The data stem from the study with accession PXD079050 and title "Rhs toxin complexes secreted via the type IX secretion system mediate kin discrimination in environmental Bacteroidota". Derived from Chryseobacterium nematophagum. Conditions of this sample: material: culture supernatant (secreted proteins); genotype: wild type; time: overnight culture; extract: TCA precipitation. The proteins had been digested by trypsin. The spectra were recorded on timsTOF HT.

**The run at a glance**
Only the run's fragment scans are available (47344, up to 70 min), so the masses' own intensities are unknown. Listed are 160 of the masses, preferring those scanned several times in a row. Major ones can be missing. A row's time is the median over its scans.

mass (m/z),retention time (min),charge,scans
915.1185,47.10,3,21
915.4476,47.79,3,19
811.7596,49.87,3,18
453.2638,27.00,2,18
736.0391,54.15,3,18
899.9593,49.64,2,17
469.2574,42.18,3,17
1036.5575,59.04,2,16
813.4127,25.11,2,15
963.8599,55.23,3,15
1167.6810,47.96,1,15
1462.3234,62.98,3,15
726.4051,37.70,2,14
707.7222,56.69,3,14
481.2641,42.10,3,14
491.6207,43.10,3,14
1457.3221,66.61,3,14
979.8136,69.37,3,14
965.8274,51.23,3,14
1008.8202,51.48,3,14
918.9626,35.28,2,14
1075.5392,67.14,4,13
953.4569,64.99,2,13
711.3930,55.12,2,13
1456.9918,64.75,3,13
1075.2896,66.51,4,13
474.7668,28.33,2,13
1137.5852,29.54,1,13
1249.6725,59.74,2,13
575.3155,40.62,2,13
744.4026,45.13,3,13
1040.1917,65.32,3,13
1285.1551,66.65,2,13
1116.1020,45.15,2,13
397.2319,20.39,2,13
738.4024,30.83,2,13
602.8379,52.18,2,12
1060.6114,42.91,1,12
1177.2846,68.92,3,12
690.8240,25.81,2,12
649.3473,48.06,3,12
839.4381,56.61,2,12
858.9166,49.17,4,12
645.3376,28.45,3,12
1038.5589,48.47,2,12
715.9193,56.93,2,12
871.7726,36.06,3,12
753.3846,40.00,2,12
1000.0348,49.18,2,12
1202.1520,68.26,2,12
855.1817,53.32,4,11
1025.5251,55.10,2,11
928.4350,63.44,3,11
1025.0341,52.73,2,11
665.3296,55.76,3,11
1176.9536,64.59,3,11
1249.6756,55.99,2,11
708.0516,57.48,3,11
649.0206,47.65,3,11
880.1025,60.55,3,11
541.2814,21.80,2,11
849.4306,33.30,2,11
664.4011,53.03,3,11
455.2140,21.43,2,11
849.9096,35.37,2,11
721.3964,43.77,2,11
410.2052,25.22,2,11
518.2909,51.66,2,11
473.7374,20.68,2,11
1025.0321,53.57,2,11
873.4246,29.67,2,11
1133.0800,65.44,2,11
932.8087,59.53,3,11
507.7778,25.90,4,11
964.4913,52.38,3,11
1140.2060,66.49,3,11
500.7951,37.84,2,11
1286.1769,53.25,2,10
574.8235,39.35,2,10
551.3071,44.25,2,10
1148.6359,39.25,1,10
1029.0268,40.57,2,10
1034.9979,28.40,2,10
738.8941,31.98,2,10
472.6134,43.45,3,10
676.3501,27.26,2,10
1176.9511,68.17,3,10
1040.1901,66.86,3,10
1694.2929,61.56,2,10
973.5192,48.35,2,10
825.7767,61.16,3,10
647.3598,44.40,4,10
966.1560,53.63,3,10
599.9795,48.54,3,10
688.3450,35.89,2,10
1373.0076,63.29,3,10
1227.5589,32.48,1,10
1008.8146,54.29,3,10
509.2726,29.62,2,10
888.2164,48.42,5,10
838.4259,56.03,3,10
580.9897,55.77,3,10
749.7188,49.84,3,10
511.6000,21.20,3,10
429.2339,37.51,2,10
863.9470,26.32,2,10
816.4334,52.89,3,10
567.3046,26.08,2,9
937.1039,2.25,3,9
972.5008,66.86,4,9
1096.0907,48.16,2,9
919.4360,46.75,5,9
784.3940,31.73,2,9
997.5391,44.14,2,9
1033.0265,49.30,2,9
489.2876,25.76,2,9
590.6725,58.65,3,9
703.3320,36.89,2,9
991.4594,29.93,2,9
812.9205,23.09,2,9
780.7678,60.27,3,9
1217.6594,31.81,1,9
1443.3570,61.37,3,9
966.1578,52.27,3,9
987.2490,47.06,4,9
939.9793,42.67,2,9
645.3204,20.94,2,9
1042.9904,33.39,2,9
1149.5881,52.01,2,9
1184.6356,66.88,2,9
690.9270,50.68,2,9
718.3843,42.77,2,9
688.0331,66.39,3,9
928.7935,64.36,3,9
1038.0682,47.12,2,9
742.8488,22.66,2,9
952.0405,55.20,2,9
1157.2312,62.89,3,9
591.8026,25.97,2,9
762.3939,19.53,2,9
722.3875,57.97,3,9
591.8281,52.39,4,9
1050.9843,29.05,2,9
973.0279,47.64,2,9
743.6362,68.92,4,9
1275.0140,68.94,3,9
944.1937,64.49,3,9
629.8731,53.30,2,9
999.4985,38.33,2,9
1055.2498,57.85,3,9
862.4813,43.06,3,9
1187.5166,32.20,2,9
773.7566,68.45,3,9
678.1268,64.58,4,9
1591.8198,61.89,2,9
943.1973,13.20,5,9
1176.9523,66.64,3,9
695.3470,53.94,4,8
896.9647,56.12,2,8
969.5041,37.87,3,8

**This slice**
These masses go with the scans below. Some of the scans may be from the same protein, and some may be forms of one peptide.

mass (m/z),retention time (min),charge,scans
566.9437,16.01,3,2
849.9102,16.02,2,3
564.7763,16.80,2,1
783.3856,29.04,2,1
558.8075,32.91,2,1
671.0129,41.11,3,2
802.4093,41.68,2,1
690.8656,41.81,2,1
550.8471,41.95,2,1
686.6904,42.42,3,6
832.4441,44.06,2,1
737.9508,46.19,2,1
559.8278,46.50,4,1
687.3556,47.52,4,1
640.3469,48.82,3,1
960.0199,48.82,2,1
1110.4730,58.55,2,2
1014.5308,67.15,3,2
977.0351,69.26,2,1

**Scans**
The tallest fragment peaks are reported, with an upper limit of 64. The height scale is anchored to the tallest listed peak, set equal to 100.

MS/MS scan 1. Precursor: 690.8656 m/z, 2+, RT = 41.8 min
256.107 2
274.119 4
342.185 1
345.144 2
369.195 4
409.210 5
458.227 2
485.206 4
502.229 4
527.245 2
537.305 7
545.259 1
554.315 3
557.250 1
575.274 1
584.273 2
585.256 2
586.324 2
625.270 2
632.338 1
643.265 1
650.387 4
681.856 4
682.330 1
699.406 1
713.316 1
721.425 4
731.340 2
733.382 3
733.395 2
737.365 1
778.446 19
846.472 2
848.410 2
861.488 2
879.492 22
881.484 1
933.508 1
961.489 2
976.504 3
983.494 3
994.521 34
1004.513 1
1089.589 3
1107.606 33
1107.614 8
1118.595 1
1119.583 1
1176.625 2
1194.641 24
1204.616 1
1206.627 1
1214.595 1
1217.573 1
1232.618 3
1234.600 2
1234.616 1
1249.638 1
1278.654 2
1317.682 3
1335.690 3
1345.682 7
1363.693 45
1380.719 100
Peaks accounted for: y(3)+ 409.210; y(4)+ 537.305; b(5)-NH3+ 643.265; y(5)+ 650.387; prec-H2O++ 681.856; b(6)-H2O+ 713.316; y(6)+ 721.425; b(6)+ 731.340; b(9)+ 1119.583; b(10)+ 1206.627; prec+ 1380.719
Shortlist:
- EC[+57.0215]IEKALKFSR: high
Protein: SDR family NAD(P)-dependent oxidoreductase (D1632_14425, A0A3M7L836)

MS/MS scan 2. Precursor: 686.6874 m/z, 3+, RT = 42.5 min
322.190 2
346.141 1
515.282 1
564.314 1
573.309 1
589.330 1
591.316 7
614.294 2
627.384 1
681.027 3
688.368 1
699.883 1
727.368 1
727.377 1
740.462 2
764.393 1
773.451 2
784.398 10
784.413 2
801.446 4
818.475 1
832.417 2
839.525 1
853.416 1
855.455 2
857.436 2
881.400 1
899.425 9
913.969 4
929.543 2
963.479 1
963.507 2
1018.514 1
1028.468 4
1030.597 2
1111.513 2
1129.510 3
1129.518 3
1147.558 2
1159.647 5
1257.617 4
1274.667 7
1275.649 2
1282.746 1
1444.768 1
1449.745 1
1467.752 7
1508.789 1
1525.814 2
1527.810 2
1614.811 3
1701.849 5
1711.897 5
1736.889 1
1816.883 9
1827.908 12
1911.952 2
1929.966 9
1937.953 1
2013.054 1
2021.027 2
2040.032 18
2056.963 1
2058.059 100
Peaks accounted for: none
Shortlist: unassigned
Some peaks fit a peptide that may have been co-isolated: MVDWQDGEEKVIIVGPNK (3+), giving b(3)+ 346.141; y(6)+ 627.384; y(7)+ 740.462; y(14)+ 1525.814; y(15)+ 1711.897

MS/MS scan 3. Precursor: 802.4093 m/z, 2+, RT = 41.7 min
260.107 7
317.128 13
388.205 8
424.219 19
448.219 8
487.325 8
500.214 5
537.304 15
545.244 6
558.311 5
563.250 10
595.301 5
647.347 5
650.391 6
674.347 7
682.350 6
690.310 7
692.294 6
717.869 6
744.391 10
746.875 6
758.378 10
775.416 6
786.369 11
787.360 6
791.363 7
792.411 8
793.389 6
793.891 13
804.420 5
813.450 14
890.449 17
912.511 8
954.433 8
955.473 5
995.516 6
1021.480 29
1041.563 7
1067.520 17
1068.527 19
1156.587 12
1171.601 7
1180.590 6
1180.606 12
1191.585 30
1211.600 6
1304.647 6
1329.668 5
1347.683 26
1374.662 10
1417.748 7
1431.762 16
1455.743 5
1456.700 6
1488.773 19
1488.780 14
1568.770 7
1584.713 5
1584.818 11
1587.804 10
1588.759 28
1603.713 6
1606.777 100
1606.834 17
Peaks accounted for: y(3)+ 424.219; b(4)+ 448.219; y(4)+ 537.304; b(5)-H2O+ 545.244; b(5)+ 563.250; y(5)+ 650.391; b(6)+ 692.294; b(7)+ 791.363; prec-H2O++ 793.389; prec-NH3++ 793.891; y(6)+ 813.450; y(7)+ 912.511; b(8)+ 954.433; y(8)+ 1041.563; b(9)+ 1067.520; b(9)+ isotope 1068.527; y(9)+ 1156.587; b(10)+ 1180.590; y(11)+ 1431.762; y(12)+ 1488.773
Shortlist:
- DGKFDEVYLIYNK: very high
Protein: ATP synthase gamma chain (atpG, A0A3M7LA47)

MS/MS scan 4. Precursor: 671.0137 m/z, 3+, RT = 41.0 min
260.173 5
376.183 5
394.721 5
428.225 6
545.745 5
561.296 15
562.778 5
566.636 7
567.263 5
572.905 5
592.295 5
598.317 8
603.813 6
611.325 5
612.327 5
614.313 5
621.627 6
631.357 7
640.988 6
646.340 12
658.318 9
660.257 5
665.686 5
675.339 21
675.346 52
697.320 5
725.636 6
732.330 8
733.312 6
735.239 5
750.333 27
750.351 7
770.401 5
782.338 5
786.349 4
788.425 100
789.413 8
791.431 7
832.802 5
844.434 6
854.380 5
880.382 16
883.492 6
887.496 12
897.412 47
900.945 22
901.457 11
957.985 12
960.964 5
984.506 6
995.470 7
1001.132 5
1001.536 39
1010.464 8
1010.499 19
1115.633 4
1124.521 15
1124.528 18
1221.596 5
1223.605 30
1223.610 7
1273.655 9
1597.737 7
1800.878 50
Peaks accounted for: y(7)++ 394.721; y(5)+ 561.296; b(9)++ 562.778; y(11)++ 631.357; y(6)-NH3+ 658.318; y(6)+ 675.339; b(6)-H2O+ 732.330; b(6)-NH3+ 733.312; b(6)+ 750.333; y(7)-H2O+ 770.401; y(7)+ 788.425; b(7)-NH3+ 880.382; y(8)+ 887.496; b(7)+ 897.412; y(9)-NH3+ 984.506; y(9)+ 1001.536; b(8)+ 1010.499; b(9)+ 1124.528; b(10)+ 1223.605
Shortlist:
- TKNENYFLNVLNNQATK: high
Protein: S9 family peptidase (D1632_08400, A0A3M7LCC1)

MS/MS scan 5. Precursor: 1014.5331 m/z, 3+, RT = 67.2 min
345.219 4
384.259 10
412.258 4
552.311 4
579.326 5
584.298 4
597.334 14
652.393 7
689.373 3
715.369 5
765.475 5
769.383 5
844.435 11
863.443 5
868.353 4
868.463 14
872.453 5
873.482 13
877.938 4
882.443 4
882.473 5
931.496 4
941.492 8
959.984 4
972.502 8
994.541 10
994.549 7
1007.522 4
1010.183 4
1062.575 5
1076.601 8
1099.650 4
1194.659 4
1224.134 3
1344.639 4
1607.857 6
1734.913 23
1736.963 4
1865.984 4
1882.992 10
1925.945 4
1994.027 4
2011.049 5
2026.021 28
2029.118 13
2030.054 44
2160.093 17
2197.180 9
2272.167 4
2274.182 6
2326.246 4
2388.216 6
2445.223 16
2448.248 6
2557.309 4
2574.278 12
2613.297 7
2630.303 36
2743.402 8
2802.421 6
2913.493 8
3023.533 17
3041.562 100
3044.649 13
Peaks accounted for: a(5)+ 384.259; b(5)+ 412.258; b(7)-H2O+ 579.326; b(7)+ 597.334; y(5)+ 652.393; y(12)-NH3++ 689.373; y(6)+ 765.475; b(9)+ 769.383; b(10)+ 882.473; y(17)++ 941.492; y(8)+ 994.541; y(9)-NH3+ 1076.601; y(10)+ 1194.659; y(16)+ 1734.913; y(18)-H2O+ 2011.049; y(19)+ 2160.093; y(21)+ 2388.216; y(22)+ 2445.223; y(24)-NH3+ 2613.297; y(24)+ 2630.303; y(25)+ 2743.402; y(27)+ 2913.493; prec+ 3041.562
Shortlist:
- AGLGLGQGDLMFFPEGGSLTVNDIIHNIR: high
Protein: Serine hydrolase (D1632_05160, A0A3M7LEA2)

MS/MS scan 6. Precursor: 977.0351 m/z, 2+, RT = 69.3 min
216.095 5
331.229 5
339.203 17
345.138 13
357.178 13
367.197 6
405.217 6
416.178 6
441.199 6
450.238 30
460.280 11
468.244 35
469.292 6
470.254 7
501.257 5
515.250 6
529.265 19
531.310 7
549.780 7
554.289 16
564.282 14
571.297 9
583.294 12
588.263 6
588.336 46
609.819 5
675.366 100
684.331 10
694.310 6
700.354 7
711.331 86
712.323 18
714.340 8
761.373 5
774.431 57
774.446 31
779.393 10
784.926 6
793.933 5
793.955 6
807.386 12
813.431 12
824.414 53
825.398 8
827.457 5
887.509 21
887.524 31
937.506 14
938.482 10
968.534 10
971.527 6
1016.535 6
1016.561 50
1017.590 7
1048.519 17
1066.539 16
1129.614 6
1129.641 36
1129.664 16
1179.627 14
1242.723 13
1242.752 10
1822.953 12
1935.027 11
Peaks accounted for: y(3)+ 331.229; a(4)+ 339.203; internal TNE 345.138; internal NEI 357.178; b(4)+ 367.197; b(5)-H2O+ 450.238; y(4)+ 460.280; b(5)+ 468.244; y(5)+ 531.310; b(6)-H2O+ 564.282; y(6)-NH3+ 571.297; y(6)+ 588.336; y(7)+ 675.366; b(7)-NH3+ 694.310; b(7)+ 711.331; y(8)+ 774.431; y(15)-H2O++ 784.926; y(15)++ 793.933; b(8)-NH3+ 807.386; b(8)+ 824.414; y(9)+ 887.524; b(9)+ 937.506; y(10)+ 1016.561; b(10)-H2O+ 1048.519; b(10)+ 1066.539; y(11)+ 1129.641; b(11)+ 1179.627; y(12)+ 1242.723
Shortlist:
- [-17.0265]-QAAITNEILEIVSGAEALK: very high
Protein: ATP synthase gamma chain (atpG, A0A3M7LA47)

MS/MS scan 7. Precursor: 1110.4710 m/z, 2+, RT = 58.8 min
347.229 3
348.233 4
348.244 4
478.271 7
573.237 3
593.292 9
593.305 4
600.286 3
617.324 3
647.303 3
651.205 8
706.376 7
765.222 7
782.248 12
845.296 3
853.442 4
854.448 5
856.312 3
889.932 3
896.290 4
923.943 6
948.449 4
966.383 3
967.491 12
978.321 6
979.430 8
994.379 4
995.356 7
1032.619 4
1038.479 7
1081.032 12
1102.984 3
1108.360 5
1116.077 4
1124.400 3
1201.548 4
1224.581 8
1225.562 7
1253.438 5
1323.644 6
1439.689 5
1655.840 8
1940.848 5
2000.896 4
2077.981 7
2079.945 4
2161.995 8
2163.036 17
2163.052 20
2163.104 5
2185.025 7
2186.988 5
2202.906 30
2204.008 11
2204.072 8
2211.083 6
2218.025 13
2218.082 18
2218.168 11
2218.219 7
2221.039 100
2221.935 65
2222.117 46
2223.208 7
Peaks accounted for: y(3)+ 347.229; y(4)+ 478.271; y(5)+ 593.292; b(5)+ 651.205; y(6)+ 706.376; b(6)-NH3+ 765.222; b(6)+ 782.248; y(7)+ 853.442; b(7)+ 896.290; y(8)+ 967.491; b(8)-NH3+ 978.321; y(16)++ 979.430; b(8)+ 995.356; b(9)+ 1124.400; y(10)+ 1225.562; b(10)+ 1253.438; y(16)-NH3+ 1940.848
Shortlist:
- MMC[+57.0215]NNMNVEQ[+0.9840]NFLDMISK: high
- MMC[+57.0215]NNMNVEQNFLDMISK picked at isotope +1: very low
A deamidated peptide is hard to tell from a heavier isotope of the unmodified one.
Protein: META domain-containing protein (D1632_12950, A0A3M7LAD6)

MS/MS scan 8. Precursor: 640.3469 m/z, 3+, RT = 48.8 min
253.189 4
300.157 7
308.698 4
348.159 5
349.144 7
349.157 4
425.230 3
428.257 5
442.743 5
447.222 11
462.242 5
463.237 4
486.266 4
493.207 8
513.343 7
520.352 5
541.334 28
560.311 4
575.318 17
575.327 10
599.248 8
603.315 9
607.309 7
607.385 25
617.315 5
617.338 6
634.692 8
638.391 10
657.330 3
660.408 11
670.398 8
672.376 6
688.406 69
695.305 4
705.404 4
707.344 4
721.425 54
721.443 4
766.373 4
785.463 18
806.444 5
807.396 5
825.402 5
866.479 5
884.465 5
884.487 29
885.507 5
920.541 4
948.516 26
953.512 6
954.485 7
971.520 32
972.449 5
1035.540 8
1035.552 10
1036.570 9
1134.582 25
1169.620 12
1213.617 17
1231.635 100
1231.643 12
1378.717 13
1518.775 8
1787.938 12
Peaks accounted for: internal GEL 300.157; b(4)+ 428.257; y(7)++ 442.743; internal GELF 447.222; y(8)++ 486.266; a(5)+ 513.343; y(4)+ 520.352; b(5)+ 541.334; y(10)-H2O++ 607.309; y(5)+ 607.385; a(6)+ 660.408; b(6)-H2O+ 670.398; b(6)+ 688.406; y(6)+ 721.425; b(7)+ 785.463; y(7)-H2O+ 866.479; y(7)+ 884.487; b(8)+ 948.516; y(8)-H2O+ 953.512; y(8)-NH3+ 954.485; y(8)+ 971.520; b(9)+ 1035.552; y(9)+ 1134.582; y(10)-H2O+ 1213.617; y(10)+ 1231.635; y(11)+ 1378.717; y(15)-H2O+ 1787.938
Shortlist:
- LKGELFPYSYNSFIIK: very high
Protein: Serine hydrolase (D1632_05160, A0A3M7LEA2)

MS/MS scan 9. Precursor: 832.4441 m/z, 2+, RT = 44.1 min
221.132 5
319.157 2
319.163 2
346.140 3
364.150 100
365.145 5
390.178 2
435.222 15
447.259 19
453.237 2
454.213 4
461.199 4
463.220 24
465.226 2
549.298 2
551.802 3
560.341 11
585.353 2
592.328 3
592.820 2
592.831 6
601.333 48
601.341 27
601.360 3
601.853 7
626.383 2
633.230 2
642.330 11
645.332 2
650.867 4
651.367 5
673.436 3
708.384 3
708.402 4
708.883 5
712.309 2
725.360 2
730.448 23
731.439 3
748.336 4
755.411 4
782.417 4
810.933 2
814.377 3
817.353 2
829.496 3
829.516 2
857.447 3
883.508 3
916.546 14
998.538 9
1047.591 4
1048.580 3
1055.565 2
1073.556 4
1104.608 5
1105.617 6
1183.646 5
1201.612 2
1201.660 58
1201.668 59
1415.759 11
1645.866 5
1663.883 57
Peaks accounted for: a(2)+ 221.132; y(3)+ 319.163; b(3)-H2O+ 346.140; b(3)+ 364.150; a(4)+ 435.222; y(4)+ 447.259; b(4)+ 463.220; y(5)+ 560.341; y(12)-H2O++ 592.328; y(12)-NH3++ 592.820; y(12)++ 601.333; y(13)++ 650.867; y(13)++ isotope 651.367; y(6)+ 673.436; y(14)++ 708.384; y(7)+ 730.448; b(7)+ 748.336; b(8)-H2O+ 817.353; y(8)+ 829.516; y(9)+ 916.546; y(10)+ 1047.591; y(11)+ 1104.608; y(11)+ isotope 1105.617; y(12)-H2O+ 1183.646; y(12)+ 1201.660; y(14)+ 1415.759; prec+ 1663.883
Shortlist:
- TFDVPGMSVGIIKDGK: very high
Protein: Serine hydrolase (D1632_05160, A0A3M7LEA2)

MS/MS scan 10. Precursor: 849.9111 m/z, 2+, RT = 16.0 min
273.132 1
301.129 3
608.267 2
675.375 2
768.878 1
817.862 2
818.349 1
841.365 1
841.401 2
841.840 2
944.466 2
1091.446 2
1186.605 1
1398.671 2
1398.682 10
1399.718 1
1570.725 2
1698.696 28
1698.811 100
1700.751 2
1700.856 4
Peaks accounted for: a(2)+ 273.132; b(2)+ 301.129; y(6)+ 675.375; prec-NH3++ 841.401; y(9)+ 944.466; y(11)+ 1186.605; y(13)+ 1398.682; prec+ 1698.811
Shortlist:
- YHPDKNPGDKAAEEK: high
Protein: Chaperone protein DnaJ (dnaJ, A0A3M7TGW4)

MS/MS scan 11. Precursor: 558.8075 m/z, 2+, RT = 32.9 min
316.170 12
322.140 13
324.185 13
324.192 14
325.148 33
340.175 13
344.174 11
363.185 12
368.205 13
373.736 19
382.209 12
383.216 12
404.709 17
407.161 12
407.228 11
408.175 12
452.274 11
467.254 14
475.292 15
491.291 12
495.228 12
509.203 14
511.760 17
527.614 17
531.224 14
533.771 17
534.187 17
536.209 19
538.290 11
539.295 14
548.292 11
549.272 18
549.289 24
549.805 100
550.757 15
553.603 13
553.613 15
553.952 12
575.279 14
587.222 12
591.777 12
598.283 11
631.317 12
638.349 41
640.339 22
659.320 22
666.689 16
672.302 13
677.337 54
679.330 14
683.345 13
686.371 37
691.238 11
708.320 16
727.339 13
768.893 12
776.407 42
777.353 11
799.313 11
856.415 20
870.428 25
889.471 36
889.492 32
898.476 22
Peaks accounted for: b(3)-NH3+ 324.192; y(5)+ 548.292; prec-H2O++ 549.805; y(6)-H2O+ 659.320; y(6)+ 677.337; y(7)+ 776.407; y(8)+ 889.471
Shortlist:
- QVLVENVMGK: high
Protein: S9 family peptidase (D1632_08400, A0A3M7LCC1)

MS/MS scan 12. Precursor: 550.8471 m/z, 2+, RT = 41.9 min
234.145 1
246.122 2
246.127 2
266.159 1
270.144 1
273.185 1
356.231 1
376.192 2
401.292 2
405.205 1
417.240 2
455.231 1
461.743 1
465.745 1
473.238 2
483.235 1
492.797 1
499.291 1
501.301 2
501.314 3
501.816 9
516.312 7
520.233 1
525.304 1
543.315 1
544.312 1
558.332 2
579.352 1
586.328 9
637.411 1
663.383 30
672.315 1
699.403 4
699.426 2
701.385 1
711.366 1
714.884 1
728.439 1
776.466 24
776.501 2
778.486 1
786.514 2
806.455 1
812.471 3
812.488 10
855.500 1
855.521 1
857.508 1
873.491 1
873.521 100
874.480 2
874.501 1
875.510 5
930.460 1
Peaks accounted for: y(3)+ 401.292; internal PLFD 473.238; y(8)-NH3++ 492.797; y(4)-NH3+ 499.291; y(8)++ 501.314; y(4)+ 516.312; internal PLFDI 586.328; y(5)+ 663.383; y(6)+ 776.466; y(7)-H2O+ 855.500; y(7)+ 873.521
Shortlist:
- VKPLFDIIR: very high
Protein: a variant or close relative of Glutamine synthetase type III (D1631_02470, A0A3M7TCB2)

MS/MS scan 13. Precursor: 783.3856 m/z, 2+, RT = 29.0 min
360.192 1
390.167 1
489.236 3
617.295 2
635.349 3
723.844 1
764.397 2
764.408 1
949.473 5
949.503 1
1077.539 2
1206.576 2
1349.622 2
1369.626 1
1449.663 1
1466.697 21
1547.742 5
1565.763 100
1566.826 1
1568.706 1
Peaks accounted for: b(3)+ 360.192; internal PYE 390.167; b(4)+ 489.236; b(5)+ 617.295; y(6)+ 635.349; y(7)+ 764.397; y(9)+ 949.473; y(10)+ 1077.539; y(11)+ 1206.576; y(12)+ 1369.626; y(13)-NH3+ 1449.663; y(13)+ 1466.697; prec+ 1565.763
Shortlist:
- VPYEQGQEAFQAAK: very high
Protein: S9 family peptidase (D1632_08400, A0A3M7LCC1)

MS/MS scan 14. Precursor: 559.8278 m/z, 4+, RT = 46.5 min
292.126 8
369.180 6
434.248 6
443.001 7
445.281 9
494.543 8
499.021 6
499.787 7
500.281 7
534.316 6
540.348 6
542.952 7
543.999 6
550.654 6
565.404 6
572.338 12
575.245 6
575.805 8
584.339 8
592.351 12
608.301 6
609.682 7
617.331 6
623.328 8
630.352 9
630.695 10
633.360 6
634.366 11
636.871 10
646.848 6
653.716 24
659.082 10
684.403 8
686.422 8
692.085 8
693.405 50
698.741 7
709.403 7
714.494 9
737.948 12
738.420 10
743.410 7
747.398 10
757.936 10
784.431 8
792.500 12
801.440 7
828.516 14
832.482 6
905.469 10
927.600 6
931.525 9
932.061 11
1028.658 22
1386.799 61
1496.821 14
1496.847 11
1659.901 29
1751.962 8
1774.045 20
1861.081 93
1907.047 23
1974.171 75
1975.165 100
Peaks accounted for: y(12)++ 737.948; y(7)+ 828.516; y(15)+ 1774.045; y(16)+ 1861.081; y(17)+ 1974.171; y(17)+ isotope 1975.165
Shortlist:
- YVISGNKLELYKDNLLLLK: high
Protein: META domain-containing protein (D1632_12950, A0A3M7LAD6)

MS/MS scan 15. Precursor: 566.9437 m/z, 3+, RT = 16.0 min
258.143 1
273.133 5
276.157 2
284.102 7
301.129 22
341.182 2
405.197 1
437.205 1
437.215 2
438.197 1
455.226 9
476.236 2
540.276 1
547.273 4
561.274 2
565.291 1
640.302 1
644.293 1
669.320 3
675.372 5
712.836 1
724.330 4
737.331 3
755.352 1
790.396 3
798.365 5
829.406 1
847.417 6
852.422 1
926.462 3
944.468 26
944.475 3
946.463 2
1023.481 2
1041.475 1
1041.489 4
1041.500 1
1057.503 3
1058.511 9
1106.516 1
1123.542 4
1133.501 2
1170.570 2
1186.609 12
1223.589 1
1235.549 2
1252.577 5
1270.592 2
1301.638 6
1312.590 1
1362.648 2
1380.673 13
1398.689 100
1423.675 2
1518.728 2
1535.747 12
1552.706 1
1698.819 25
The same neutral mass as scan 10, at another charge and at about the same time. The peaks in common include that scan's b(2)+, y(6)+, y(9)+, y(11)+ and y(13)+.
Peaks accounted for: y(2)-H2O+ 258.143; a(2)+ 273.133; y(2)+ 276.157; b(2)+ 301.129; internal PDK 341.182; y(3)+ 405.197; internal PDKN 455.226; y(4)+ 476.236; internal PGDKAA 540.276; y(5)+ 547.273; y(6)+ 675.372; b(6)-H2O+ 737.331; b(6)+ 755.352; y(7)+ 790.396; y(8)-H2O+ 829.406; y(8)+ 847.417; y(9)-H2O+ 926.462; y(9)+ 944.468; y(10)-NH3+ 1041.489; y(10)+ 1058.511; y(11)+ 1186.609; b(11)+ 1223.589; y(12)+ 1301.638; y(13)-H2O+ 1380.673; y(13)+ 1398.689; b(13)+ 1423.675; y(14)-NH3+ 1518.728; y(14)+ 1535.747; b(14)+ 1552.706; prec+ 1698.819
Shortlist:
- YHPDKNPGDKAAEEK: very high
Protein: Chaperone protein DnaJ (dnaJ, A0A3M7TGW4)

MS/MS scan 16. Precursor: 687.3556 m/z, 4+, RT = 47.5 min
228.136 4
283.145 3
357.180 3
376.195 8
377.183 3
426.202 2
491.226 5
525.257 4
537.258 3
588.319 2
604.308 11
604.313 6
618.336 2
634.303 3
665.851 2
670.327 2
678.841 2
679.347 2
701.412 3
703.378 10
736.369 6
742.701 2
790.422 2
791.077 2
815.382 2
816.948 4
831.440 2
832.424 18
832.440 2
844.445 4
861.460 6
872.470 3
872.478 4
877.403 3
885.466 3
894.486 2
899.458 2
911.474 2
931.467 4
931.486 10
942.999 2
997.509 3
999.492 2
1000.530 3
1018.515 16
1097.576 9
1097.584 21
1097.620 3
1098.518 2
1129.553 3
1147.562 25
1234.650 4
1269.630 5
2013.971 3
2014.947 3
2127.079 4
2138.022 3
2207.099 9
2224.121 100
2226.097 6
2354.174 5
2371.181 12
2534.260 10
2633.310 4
Peaks accounted for: internal NHWV 537.258; y(4)+ 588.319; y(11)-NH3++ 665.851; y(5)+ 701.412; y(19)+++ 791.077; y(13)++ 816.948; y(7)+ 872.470; y(14)++ 885.466; y(8)+ 1000.530; y(9)+ 1097.584; y(10)+ 1234.650; y(17)+ 2127.079; y(18)-NH3+ 2207.099; y(18)+ 2224.121; y(19)-NH3+ 2354.174; y(19)+ 2371.181; y(20)+ 2534.260; y(21)+ 2633.310
Shortlist:
- LVYFPNENHWVLHPQNGLVWQR: very high
Protein: S9 family peptidase (D1632_08400, A0A3M7LCC1)
Probably co-isolated: NIESVEVIDGSGR (2+), giving b(2)+ 228.136; b(3)+ 357.180; y(4)+ 376.195; y(6)+ 604.308; y(7)+ 703.378; y(9)+ 931.486; y(10)+ 1018.515; y(11)+ 1147.562

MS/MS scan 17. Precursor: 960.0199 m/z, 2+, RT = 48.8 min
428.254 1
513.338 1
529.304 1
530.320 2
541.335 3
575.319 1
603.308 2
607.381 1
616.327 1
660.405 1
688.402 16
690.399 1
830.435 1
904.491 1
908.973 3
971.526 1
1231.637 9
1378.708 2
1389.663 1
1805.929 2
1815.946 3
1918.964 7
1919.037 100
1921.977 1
The same neutral mass as scan 8, at another charge and at about the same time. Shared peaks include that scan's b(4)+, b(5)+, b(6)+, y(5)+, y(8)+, y(10)+ and y(11)+.
Peaks accounted for: b(4)+ 428.254; a(5)+ 513.338; b(5)+ 541.335; y(5)+ 607.381; y(10)++ 616.327; a(6)+ 660.405; b(6)+ 688.402; b(14)++ 830.435; y(8)+ 971.526; y(10)+ 1231.637; y(11)+ 1378.708; y(15)+ 1805.929; prec+ 1919.037
Shortlist:
- LKGELFPYSYNSFIIK: high
Protein: Serine hydrolase (D1632_05160, A0A3M7LEA2)

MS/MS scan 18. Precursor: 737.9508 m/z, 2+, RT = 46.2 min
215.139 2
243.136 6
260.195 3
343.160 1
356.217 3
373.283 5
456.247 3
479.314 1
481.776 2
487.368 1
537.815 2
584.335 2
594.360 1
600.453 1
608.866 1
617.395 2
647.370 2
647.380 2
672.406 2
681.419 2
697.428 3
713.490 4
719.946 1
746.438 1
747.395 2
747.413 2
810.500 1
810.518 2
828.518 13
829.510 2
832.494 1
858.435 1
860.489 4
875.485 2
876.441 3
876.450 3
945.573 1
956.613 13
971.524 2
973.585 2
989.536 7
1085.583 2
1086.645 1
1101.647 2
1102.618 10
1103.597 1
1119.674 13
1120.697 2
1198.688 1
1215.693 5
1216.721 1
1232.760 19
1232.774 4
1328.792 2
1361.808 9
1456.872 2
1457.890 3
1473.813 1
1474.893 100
Peaks accounted for: a(2)+ 215.139; b(2)+ 243.136; y(2)+ 260.195; internal DNL 343.160; b(3)+ 356.217; y(3)+ 373.283; internal DNLL 456.247; b(5)+ 647.380; y(11)-H2O++ 672.406; y(6)+ 713.490; y(7)-H2O+ 810.500; y(7)+ 828.518; b(7)-H2O+ 858.435; b(7)+ 876.450; y(8)+ 956.613; b(8)-H2O+ 971.524; b(8)+ 989.536; b(9)-NH3+ 1085.583; y(9)-H2O+ 1101.647; b(9)+ 1102.618; y(9)+ 1119.674; b(10)-NH3+ 1198.688; b(10)+ 1215.693; y(10)+ 1232.760; b(11)+ 1328.792; y(11)+ 1361.808; prec+ 1474.893
Shortlist:
- LELYKDNLLLLK: very high
Protein: META domain-containing protein (D1632_12950, A0A3M7LAD6)

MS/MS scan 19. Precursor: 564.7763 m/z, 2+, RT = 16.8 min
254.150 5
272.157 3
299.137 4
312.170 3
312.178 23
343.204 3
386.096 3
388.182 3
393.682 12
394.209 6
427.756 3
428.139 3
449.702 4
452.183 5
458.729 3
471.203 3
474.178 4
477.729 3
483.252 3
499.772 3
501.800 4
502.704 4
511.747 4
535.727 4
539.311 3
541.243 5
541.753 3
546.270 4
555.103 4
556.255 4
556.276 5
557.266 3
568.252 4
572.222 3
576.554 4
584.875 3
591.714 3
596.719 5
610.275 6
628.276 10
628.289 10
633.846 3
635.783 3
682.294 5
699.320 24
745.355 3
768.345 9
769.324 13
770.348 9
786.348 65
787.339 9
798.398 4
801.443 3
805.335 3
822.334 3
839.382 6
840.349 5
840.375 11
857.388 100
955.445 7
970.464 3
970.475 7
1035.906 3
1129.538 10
Peaks accounted for: b(3)-H2O+ 254.150; b(3)+ 272.157; y(2)+ 312.178; b(4)+ 343.204; y(7)++ 393.682; b(6)-H2O+ 483.252; y(4)+ 541.243; prec-NH3++ 556.255; y(5)-H2O+ 610.275; y(5)+ 628.276; y(6)-NH3+ 682.294; y(6)+ 699.320; y(7)-H2O+ 768.345; y(7)-NH3+ 769.324; y(7)+ 786.348; y(8)-H2O+ 839.382; y(8)-NH3+ 840.349; y(8)+ 857.388; y(9)+ 970.475
Shortlist:
- ASIASASNDHR: very high
Protein: Glutamine synthetase type III (D1631_02470, A0A3M7TCB2)

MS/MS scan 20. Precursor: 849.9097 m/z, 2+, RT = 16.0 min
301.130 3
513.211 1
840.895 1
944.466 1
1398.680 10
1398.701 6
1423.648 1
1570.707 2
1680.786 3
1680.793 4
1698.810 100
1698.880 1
Same precursor as scan 10 and at about the same time. Recurring here: that scan's b(2)+, y(9)+ and y(13)+.
Peaks accounted for: b(2)+ 301.130; b(4)+ 513.211; prec-H2O++ 840.895; y(9)+ 944.466; y(13)+ 1398.680; b(13)+ 1423.648; prec+ 1698.810
Shortlist:
- YHPDKNPGDKAAEEK: high
Protein: Chaperone protein DnaJ (dnaJ, A0A3M7TGW4)

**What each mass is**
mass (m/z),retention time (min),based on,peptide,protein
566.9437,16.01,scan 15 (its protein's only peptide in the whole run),YHPDKNPGDKAAEEK,dnaJ (rests on one peptide)
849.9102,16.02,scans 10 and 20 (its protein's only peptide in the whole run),YHPDKNPGDKAAEEK,dnaJ (rests on one peptide)
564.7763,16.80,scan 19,ASIASASNDHR,Glutamine synthetase type III (A0A3M7TCB2)
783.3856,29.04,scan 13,VPYEQGQEAFQAAK,S9 family peptidase (A0A3M7LCC1)
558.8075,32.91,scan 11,QVLVENVMGK,S9 family peptidase (A0A3M7LCC1)
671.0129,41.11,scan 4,TKNENYFLNVLNNQATK,S9 family peptidase (A0A3M7LCC1)
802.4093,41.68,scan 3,DGKFDEVYLIYNK,atpG
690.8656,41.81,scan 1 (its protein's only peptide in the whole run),EC[+57.0215]IEKALKFSR,SDR family NAD(P)-dependent oxidoreductase (A0A3M7L836) (rests on one peptide)
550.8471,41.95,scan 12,VKPLFDIIR,a variant or close relative of Glutamine synthetase type III (A0A3M7TCB2)
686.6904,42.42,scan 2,no label,-
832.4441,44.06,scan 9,TFDVPGMSVGIIKDGK,Serine hydrolase (A0A3M7LEA2)
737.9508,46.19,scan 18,LELYKDNLLLLK,META domain-containing protein (A0A3M7LAD6)
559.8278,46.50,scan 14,YVISGNKLELYKDNLLLLK,META domain-containing protein (A0A3M7LAD6)
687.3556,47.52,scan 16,LVYFPNENHWVLHPQNGLVWQR,S9 family peptidase (A0A3M7LCC1)
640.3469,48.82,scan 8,LKGELFPYSYNSFIIK,Serine hydrolase (A0A3M7LEA2)
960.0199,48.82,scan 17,LKGELFPYSYNSFIIK,Serine hydrolase (A0A3M7LEA2)
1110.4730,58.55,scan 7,MMC[+57.0215]NNMNVEQ[+0.9840]NFLDMISK,META domain-containing protein (A0A3M7LAD6)
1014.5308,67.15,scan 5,AGLGLGQGDLMFFPEGGSLTVNDIIHNIR,Serine hydrolase (A0A3M7LEA2)
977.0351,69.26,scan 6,[-17.0265]-QAAITNEILEIVSGAEALK,atpG

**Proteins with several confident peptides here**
- Scans 3 and 6: 2 peptides of ATP synthase gamma chain (atpG, A0A3M7LA47). These scans cover residues 160-172 and 267-285 of its 287 residues.
- Scans 4, 11, 13 and 16: 4 peptides of S9 family peptidase (D1632_08400, A0A3M7LCC1). These scans cover residues 59-75, 135-144, 612-625 and 633-654 of its 664 residues.
- Scans 5, 8, 9 and 17: 3 peptides of Serine hydrolase (D1632_05160, A0A3M7LEA2). These scans cover residues 36-51, 132-160 and 451-466 of its 514 residues.
- Scans 7, 14 and 18: 3 peptides of META domain-containing protein (D1632_12950, A0A3M7LAD6). These scans cover residues 92-109 and 113-131 of its 136 residues.
- Scans 12 and 19: 2 peptides of Glutamine synthetase type III (D1631_02470, A0A3M7TCB2) or of its close relatives.